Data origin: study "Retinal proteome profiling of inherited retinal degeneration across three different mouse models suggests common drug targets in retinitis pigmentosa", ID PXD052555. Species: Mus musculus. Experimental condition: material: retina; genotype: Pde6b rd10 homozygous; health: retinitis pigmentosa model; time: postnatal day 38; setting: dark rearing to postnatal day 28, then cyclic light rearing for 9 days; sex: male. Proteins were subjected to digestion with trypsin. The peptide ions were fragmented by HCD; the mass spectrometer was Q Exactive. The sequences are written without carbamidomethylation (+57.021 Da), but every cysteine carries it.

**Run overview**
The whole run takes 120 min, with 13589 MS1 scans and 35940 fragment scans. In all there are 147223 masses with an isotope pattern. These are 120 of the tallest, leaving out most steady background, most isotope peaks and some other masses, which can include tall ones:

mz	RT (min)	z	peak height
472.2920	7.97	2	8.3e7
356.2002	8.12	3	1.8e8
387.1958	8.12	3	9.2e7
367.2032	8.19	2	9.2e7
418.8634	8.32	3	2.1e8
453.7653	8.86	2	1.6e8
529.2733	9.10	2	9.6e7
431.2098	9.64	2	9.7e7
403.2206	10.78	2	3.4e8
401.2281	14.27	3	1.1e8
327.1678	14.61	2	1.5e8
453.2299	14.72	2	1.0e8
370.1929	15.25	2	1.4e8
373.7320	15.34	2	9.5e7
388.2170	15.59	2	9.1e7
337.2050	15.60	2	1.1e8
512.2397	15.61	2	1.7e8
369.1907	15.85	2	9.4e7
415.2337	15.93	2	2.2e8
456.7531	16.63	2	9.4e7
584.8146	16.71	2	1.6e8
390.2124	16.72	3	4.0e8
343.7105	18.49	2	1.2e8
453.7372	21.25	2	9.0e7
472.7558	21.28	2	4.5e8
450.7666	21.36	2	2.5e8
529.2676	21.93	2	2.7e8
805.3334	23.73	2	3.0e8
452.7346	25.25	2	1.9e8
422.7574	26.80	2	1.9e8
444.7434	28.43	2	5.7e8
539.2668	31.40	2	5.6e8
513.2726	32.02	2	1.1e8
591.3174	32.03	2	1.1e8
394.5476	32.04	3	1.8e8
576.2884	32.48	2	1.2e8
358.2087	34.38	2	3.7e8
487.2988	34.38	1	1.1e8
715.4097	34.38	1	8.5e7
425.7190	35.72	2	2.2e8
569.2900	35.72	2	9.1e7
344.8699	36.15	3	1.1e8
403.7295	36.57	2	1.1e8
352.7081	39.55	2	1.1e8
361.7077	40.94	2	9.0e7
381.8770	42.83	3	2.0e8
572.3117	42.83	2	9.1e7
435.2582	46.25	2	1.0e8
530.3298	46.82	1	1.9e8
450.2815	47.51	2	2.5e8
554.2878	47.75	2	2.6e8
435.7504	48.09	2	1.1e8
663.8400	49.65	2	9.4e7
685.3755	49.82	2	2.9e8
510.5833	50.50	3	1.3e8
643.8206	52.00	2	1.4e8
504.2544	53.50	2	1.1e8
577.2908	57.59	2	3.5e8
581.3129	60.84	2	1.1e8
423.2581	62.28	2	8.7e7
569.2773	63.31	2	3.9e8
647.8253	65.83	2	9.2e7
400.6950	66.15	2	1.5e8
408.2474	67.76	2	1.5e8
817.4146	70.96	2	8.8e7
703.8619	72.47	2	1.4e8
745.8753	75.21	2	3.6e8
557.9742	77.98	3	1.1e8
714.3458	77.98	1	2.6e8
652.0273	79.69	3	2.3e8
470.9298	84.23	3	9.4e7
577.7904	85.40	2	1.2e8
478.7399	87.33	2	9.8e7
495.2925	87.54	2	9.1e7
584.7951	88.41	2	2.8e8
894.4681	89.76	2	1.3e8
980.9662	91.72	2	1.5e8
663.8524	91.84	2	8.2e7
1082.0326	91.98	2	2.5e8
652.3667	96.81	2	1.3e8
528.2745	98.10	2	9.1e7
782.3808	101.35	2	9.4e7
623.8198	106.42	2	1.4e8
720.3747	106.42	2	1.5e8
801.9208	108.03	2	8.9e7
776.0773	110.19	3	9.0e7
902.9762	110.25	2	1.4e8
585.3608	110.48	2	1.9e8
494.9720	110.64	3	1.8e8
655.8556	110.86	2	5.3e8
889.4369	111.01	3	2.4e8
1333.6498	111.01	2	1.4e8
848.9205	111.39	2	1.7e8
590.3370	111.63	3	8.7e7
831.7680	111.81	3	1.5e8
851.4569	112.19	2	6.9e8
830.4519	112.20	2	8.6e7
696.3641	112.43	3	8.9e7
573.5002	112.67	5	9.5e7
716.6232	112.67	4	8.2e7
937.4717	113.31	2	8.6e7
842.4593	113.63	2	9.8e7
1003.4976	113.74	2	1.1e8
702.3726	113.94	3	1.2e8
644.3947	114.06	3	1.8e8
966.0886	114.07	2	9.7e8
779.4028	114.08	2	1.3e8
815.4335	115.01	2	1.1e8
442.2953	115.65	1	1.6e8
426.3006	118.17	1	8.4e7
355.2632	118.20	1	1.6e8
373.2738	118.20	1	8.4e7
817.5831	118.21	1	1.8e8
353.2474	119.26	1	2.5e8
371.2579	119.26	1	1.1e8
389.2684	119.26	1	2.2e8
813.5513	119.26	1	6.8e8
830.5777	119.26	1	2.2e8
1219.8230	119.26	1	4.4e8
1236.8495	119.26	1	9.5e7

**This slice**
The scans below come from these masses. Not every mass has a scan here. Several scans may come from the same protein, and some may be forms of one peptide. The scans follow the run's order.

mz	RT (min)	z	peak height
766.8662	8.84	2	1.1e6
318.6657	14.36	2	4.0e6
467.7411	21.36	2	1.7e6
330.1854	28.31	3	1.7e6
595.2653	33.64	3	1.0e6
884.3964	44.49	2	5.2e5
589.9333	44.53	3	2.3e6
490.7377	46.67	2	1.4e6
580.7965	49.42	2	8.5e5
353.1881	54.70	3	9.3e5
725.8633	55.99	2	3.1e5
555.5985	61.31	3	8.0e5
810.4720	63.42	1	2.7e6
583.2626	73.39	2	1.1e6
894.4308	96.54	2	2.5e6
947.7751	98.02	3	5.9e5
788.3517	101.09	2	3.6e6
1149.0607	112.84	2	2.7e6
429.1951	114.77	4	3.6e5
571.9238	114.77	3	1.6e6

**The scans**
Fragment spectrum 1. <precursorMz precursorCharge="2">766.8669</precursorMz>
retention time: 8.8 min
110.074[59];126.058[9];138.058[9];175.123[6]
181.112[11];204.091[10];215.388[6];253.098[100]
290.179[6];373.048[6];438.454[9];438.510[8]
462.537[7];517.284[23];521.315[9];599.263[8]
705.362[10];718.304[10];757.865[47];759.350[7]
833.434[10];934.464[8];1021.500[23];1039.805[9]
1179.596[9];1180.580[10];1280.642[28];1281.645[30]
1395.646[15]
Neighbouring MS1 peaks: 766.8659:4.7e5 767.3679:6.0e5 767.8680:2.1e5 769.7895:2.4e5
Proposed sequence: DHAREKPYQCTK
Chance of being right: 0.60
Other possibilities: something else (0.40)
Matched peaks: 110.074 imm H, 253.098 b2, 757.865 parent-H2O^2, 1280.642 y10, 1281.645 y10 13C

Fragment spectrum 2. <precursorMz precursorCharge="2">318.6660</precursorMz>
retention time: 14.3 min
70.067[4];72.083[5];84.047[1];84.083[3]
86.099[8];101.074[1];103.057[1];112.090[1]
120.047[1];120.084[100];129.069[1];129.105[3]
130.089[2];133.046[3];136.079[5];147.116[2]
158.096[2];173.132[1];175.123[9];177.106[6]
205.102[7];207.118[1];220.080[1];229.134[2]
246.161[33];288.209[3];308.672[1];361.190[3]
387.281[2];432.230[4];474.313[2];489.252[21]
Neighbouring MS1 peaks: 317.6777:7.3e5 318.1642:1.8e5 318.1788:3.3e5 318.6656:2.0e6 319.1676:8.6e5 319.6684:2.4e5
Proposed sequence: no reliable match

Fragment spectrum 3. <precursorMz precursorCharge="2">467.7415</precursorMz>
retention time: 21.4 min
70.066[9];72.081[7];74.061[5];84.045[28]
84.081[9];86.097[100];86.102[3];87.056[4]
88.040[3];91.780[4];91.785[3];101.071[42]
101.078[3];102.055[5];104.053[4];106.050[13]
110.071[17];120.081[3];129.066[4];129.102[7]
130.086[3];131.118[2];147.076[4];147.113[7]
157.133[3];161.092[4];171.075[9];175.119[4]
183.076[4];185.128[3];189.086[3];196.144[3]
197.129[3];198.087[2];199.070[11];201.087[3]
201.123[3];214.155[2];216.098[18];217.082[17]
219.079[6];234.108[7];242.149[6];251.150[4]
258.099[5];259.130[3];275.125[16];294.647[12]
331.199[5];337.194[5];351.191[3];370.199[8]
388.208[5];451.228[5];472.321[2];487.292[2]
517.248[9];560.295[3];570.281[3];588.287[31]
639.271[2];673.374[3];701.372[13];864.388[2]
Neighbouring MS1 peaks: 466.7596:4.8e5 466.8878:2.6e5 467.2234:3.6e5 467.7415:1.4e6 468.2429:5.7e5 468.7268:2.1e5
Proposed sequence: HHLEALQS
Chance of being right: 0.99
Matched peaks: 84.045 imm E-H2O, 86.097 imm L/I, 88.040 y1-H2O, 101.071 imm Q, 102.055 imm E, 106.050 y1, 110.071 imm H, 157.133 int(AL-CO), 183.076 int(EA-H2O), 185.128 int(AL), 201.087 int(EA), 214.155 int(LQ-CO), 216.098 y2-H2O, 217.082 y2-NH3, 234.108 y2, 242.149 int(LQ), 251.150 int(HL), 259.130 b4^2, 275.125 b2, 294.647 b5^2, 351.191 b6^2, 370.199 b3-H2O, 388.208 b3, 451.228 int(HLEA), 517.248 b4, 560.295 a5, 570.281 b5-H2O, 588.287 b5, 673.374 a6, 701.372 b6

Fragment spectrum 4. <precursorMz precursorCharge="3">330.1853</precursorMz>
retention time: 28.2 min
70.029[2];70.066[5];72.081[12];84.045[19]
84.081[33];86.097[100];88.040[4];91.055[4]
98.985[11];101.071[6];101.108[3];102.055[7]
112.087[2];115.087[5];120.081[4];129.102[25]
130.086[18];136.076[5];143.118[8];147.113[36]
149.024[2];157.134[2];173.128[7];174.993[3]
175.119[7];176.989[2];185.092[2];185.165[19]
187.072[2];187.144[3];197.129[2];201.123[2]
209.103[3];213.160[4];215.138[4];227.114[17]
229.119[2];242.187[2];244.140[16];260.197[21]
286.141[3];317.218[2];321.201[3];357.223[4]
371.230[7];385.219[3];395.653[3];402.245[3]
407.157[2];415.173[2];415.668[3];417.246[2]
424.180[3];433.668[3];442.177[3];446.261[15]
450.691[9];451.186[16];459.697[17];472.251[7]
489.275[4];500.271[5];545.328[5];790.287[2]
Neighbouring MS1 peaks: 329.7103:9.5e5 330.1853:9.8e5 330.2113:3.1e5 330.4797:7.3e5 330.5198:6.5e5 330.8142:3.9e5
Proposed sequence: SRLDQELK
Chance of being right: 0.99
Matched peaks: 84.045 imm E-H2O, 84.081 imm K-NH3, 86.097 imm L/I, 88.040 imm D, 101.071 imm Q, 101.108 imm K, 102.055 imm E, 112.087 imm R-NH3, 129.102 y1-H2O, 130.086 y1-NH3, 147.113 y1, 201.123 int(LD-CO), 227.114 b2-NH3, 229.119 int(LD), 242.187 y2-H2O, 244.140 b2, 260.197 y2, 357.223 b3, 371.230 y3-H2O, 385.219 int(RLD), 472.251 b4, 500.271 y4-NH3

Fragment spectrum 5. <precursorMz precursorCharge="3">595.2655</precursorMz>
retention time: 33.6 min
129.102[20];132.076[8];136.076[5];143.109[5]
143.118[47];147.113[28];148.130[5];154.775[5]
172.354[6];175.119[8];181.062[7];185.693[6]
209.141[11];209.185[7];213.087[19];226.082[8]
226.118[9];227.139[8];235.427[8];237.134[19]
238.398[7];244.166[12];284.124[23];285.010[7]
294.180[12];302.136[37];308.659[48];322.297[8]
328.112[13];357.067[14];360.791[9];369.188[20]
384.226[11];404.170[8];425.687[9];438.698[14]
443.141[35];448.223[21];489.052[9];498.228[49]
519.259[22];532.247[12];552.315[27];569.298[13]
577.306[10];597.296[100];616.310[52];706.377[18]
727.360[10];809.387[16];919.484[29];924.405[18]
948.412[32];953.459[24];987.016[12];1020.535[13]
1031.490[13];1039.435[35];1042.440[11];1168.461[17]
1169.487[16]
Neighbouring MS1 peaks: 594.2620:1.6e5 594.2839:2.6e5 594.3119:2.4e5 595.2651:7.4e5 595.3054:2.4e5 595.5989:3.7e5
Proposed sequence: RPDEVPDDDEPAGPM[Oxidation]K
Chance of being right: 0.98
Matched peaks: 129.102 y1-H2O, 147.113 y1, 213.087 int(PD), 226.118 int(PAG), 237.134 b2-NH3, 308.659 y6^2, 328.112 int(PDD), 369.188 b3, 384.226 y4-CH4SO, 443.141 int(PDDD), 448.223 y4, 498.228 b4, 519.259 y5, 552.315 y6-CH4SO, 597.296 b5, 616.310 y6, 809.387 b7, 924.405 b8, 1039.435 b9, 1168.461 b10, 1169.487 y11-H2O

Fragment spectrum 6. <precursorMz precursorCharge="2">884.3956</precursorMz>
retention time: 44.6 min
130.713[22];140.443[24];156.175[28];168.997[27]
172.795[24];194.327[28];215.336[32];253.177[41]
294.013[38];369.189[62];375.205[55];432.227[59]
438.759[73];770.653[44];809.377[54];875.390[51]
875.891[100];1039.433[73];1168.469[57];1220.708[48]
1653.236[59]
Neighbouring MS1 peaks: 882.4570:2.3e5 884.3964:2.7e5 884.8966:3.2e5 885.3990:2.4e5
Compared with scan 5, this peptide measures about 16.00 Da lighter. The peaks in common include that scan's b3, b7, b9 and b10. Moved by the same mass: scan 5's y4 to 432.227.
Proposed sequence: RPDEVPDDDEPAGPMK
Chance of being right: 0.90
Matched peaks: 369.189 b3, 375.205 y3, 432.227 y4, 809.377 b7, 875.390 parent-H2O^2, 875.891 parent-NH3^2, 1039.433 b9, 1168.469 b10

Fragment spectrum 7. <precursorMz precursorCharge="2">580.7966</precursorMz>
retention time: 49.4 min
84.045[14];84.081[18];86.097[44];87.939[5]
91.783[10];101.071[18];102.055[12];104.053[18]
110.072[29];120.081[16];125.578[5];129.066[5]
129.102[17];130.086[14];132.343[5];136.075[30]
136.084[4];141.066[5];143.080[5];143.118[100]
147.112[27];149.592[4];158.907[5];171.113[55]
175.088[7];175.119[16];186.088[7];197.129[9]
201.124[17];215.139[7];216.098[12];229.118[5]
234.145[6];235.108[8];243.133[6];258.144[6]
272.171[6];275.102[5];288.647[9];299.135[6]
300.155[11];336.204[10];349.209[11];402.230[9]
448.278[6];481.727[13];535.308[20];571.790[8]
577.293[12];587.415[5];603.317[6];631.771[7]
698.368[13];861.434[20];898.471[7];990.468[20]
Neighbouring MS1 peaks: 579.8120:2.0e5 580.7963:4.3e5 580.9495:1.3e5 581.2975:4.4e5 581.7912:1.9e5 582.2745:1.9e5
Proposed sequence: AVEYYSVTTK
Chance of being right: 0.99
Matched peaks: 84.045 imm E-H2O, 84.081 imm K-NH3, 102.055 imm E, 129.102 y1-H2O, 130.086 y1-NH3, 136.075 imm Y, 143.118 a2, 147.112 y1, 171.113 b2, 201.124 int(VT), 229.118 int(VE), 300.155 b3, 349.209 y3, 448.278 y4, 535.308 y5, 571.790 parent-H2O^2, 698.368 y6, 861.434 y7, 990.468 y8

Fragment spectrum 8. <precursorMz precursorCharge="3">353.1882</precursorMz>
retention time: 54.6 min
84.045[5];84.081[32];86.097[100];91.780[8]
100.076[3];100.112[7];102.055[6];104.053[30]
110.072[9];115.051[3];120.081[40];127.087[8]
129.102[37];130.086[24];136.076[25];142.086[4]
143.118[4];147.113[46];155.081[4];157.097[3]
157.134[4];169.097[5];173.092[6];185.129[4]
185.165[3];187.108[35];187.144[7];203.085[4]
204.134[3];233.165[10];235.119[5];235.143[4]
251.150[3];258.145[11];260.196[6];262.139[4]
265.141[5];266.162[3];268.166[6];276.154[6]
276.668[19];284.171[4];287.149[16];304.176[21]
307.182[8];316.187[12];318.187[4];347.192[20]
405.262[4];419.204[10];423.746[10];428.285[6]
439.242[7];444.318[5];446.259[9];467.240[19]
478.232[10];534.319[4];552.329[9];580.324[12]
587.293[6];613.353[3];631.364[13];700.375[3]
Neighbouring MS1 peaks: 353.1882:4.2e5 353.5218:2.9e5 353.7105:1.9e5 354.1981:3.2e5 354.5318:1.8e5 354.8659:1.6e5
Proposed sequence: FRYLMAEK
Chance of being right: 0.99
Matched peaks: 84.045 imm E-H2O, 84.081 imm K-NH3, 86.097 imm L/I, 102.055 imm E, 104.053 imm M, 120.081 imm F, 129.102 y1-H2O, 130.086 y1-NH3, 136.076 imm Y, 147.113 y1, 203.085 int(MA), 258.145 y2-H2O, 276.154 y2, 287.149 b2-NH3, 304.176 b2, 347.192 y3, 439.242 a3, 467.240 b3, 478.232 y4, 552.329 a4, 580.324 b4

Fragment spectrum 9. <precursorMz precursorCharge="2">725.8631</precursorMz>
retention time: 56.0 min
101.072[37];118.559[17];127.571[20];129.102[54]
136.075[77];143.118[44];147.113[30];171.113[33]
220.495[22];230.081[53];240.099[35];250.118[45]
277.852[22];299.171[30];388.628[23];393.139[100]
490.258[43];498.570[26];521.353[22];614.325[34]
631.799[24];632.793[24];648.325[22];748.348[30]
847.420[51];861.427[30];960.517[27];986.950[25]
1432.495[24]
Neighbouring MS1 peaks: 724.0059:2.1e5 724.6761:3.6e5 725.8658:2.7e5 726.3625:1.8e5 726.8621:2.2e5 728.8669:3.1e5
Proposed sequence: AVQQYLEETQNK
Chance of being right: 0.99
Matched peaks: 101.072 imm Q, 129.102 y1-H2O, 136.075 imm Y, 143.118 a2, 147.113 y1, 171.113 b2, 299.171 b3, 490.258 y4, 631.799 y10-H2O^2, 748.348 y6, 861.427 y7

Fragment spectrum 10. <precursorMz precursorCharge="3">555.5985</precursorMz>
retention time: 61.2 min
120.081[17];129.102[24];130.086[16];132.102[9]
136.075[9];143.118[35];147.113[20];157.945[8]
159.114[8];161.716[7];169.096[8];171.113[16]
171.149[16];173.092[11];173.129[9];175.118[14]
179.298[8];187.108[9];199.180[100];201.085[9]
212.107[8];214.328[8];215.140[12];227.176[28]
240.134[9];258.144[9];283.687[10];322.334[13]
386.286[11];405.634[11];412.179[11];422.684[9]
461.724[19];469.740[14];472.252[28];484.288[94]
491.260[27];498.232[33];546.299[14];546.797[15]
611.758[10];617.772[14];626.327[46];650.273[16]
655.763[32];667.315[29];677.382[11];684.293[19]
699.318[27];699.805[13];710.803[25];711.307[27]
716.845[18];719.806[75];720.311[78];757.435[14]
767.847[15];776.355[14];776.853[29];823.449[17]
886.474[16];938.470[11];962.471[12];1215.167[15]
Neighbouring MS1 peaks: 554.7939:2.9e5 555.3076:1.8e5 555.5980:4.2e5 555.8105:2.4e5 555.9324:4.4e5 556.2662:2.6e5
Proposed sequence: LIASVADDEAAVPNNK + a calcium ion in place of two protons (+37.947 Da) (site open)
Chance of being right: 0.40
Other possibilities: something else (0.60)
Matched peaks: 129.102 y1-H2O, 130.086 y1-NH3, 147.113 y1, 199.180 a2, 227.176 b2, 240.134 int(ASV-H2O), 258.144 int(ASV), 472.252 y4, 684.293 y13^2, 710.803 y14-H2O^2, 711.307 y14-H2O^2 13C, 719.806 y14^2, 720.311 y14^2 13C, 767.847 y15-NH3^2, 776.355 y15^2

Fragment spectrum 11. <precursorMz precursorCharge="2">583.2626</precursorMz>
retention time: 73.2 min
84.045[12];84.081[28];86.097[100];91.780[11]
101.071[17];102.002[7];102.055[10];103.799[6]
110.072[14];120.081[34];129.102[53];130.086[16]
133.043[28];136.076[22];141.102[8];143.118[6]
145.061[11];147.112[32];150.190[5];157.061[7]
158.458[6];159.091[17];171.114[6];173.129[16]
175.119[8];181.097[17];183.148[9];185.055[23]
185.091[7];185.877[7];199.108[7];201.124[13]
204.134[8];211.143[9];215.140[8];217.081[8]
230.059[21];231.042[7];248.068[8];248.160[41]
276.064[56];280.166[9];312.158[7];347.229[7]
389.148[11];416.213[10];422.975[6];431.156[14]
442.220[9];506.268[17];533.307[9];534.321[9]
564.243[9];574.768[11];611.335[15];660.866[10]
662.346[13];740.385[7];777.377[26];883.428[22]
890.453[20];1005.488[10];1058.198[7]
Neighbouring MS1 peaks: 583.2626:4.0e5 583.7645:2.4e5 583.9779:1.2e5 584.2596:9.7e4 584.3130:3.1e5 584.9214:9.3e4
Proposed sequence: CDIDEWVTK
Chance of being right: 0.99
Matched peaks: 84.045 imm E-H2O, 84.081 imm K-NH3, 86.097 imm L/I, 102.055 imm E, 129.102 y1-H2O, 130.086 y1-NH3, 133.043 a1, 147.112 y1, 159.091 imm W, 248.068 a2, 248.160 y2, 276.064 b2, 347.229 y3, 389.148 b3, 431.156 int(DEW), 533.307 y4, 662.346 y5, 777.377 y6, 890.453 y7, 1005.488 y8

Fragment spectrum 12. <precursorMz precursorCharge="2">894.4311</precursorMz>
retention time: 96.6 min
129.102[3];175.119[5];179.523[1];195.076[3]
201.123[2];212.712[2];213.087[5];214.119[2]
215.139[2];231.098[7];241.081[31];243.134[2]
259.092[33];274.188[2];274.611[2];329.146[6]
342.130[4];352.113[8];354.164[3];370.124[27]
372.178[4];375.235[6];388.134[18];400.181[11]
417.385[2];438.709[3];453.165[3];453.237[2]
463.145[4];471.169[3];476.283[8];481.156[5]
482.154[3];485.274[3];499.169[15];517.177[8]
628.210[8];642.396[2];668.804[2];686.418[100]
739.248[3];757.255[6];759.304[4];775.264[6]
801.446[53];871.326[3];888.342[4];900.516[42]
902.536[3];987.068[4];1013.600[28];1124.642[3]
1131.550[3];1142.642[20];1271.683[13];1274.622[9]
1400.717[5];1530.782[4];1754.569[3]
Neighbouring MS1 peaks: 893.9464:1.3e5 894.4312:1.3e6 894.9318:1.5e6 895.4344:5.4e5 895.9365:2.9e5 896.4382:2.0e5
Proposed sequence: EEEEEELVDPLTTVR
Chance of being right: 0.99
Matched peaks: 175.119 y1, 201.123 int(TV), 213.087 int(DP), 215.139 int(LT), 231.098 a2, 241.081 b2-H2O, 243.134 int(EL), 259.092 b2, 274.188 y2, 354.164 int(EEL-H2O), 370.124 b3-H2O, 372.178 int(EEL), 375.235 y3, 388.134 b3, 476.283 y4, 499.169 b4-H2O, 517.177 b4, 628.210 b5-H2O, 686.418 y6, 757.255 b6-H2O, 775.264 b6, 801.446 y7, 888.342 b7, 900.516 y8, 1013.600 y9, 1142.642 y10, 1271.683 y11, 1400.717 y12

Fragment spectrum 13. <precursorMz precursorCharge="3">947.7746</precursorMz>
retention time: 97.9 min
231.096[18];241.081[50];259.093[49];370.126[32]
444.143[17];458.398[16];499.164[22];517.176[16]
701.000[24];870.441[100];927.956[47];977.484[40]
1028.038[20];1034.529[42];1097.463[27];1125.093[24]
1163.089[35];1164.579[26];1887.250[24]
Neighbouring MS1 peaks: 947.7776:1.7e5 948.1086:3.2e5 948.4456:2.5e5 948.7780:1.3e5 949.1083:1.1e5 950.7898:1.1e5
Proposed sequence: EEEEEELVDPLTTVREHCEQLEK
Chance of being right: 0.60
Other possibilities: something else (0.40)
Matched peaks: 231.096 a2, 241.081 b2-H2O, 259.093 b2, 370.126 b3-H2O, 499.164 b4-H2O, 517.176 b4, 870.441 y14^2, 927.956 y15^2, 977.484 y16^2, 1163.089 y19^2

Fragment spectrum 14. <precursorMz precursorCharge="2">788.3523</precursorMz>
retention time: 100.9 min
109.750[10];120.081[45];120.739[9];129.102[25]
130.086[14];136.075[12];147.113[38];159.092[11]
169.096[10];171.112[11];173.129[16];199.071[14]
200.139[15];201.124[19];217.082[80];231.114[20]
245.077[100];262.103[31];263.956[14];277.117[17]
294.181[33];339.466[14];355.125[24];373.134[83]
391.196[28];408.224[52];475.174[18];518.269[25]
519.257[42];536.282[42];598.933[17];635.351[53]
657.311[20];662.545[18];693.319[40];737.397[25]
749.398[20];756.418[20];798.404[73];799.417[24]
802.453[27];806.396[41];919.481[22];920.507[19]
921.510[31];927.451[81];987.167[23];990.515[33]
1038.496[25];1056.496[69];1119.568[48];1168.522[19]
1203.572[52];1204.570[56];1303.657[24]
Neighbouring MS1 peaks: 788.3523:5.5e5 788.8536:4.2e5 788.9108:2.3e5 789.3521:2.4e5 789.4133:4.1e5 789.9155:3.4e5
Proposed sequence: DEQFEEYVQNFK
Chance of being right: 0.99
Matched peaks: 120.081 imm F, 129.102 y1-H2O, 130.086 y1-NH3, 136.075 imm Y, 147.113 y1, 217.082 a2, 245.077 b2, 277.117 int(FE), 294.181 y2, 355.125 b3-H2O, 373.134 b3, 391.196 y3-NH3, 408.224 y3, 518.269 y4-H2O, 519.257 y4-NH3, 536.282 y4, 635.351 y5, 657.311 y10-H2O^2, 927.451 y7, 1038.496 y8-H2O, 1056.496 y8, 1203.572 y9, 1204.570 y9 13C

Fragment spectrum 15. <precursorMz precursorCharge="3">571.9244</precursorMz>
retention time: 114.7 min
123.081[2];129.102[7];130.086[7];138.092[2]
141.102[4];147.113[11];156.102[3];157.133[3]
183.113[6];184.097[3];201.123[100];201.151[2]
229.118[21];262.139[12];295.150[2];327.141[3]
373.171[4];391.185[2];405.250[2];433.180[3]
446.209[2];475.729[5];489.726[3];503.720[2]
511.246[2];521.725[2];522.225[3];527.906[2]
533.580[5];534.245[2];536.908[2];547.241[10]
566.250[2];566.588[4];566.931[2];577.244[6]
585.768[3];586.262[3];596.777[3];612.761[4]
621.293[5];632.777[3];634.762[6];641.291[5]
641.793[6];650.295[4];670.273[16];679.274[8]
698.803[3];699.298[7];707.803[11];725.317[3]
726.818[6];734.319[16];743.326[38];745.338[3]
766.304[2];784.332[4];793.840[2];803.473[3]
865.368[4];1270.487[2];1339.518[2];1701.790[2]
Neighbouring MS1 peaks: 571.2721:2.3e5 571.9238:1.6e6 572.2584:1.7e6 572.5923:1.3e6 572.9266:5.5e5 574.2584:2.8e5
Proposed sequence: DLADELALVDVMEDK with a calcium ion in place of two protons (+37.947 Da) (unlocalised)
Chance of being right: 0.90
Matched peaks: 129.102 y1-H2O, 130.086 y1-NH3, 147.113 y1, 201.123 a2, 229.118 b2, 262.139 y2, 373.171 y3-H2O, 391.185 y3, 522.225 y4, 533.580 y14^3, 566.250 parent-NH3^3, 566.588 parent-NH3^3 13C, 621.293 y5, 641.291 y11-H2O^2, 641.793 y11-H2O^2 13C, 650.295 y11^2, 698.803 y12-H2O^2, 699.298 y12-NH3^2, 707.803 y12^2, 734.319 y13-H2O^2, 743.326 y13^2, 766.304 b7

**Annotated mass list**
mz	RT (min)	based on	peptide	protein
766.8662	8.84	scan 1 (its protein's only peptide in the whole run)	DHAREKPYQCTK (uncertain)	Zfp945, if the peptide is right (rests on one peptide)
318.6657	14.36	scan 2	no label	-
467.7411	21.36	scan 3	HHLEALQS	Amph
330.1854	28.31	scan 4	SRLDQELK	Rps9
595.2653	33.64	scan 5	RPDEVPDDDEPAGPM[Oxidation]K	Nptn
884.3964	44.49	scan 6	RPDEVPDDDEPAGPMK	Nptn
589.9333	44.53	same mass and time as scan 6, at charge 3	RPDEVPDDDEPAGPMK	Nptn
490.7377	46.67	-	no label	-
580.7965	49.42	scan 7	AVEYYSVTTK	Fam120c
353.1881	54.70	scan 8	FRYLMAEK	Ldhb
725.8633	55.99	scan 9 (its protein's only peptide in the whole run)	AVQQYLEETQNK	Akap7 (rests on one peptide)
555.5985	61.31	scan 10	LIASVADDEAAVPNNK, carrying a calcium ion in place of two protons (+37.947 Da) at an undetermined site (only a guess)	Ldhb, if the peptide is right
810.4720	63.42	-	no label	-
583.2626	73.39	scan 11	CDIDEWVTK	Rs1
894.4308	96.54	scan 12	EEEEEELVDPLTTVR	Uqcrh
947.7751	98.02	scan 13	EEEEEELVDPLTTVREHCEQLEK (uncertain)	Uqcrh, if the peptide is right
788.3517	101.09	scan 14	DEQFEEYVQNFK	Amph
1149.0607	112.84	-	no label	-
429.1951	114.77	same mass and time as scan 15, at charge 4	DLADELALVDVMEDK, carrying a calcium ion in place of two protons (+37.947 Da) at an undetermined site	Ldha
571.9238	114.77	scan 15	DLADELALVDVMEDK plus a calcium ion in place of two protons (+37.947 Da), site not determined	Ldha

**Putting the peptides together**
- Scans 3 and 14: 2 peptides of Amphiphysin (Amph, Q7TQF7). These scans cover residues 36-47 and 150-157 of its 686 residues.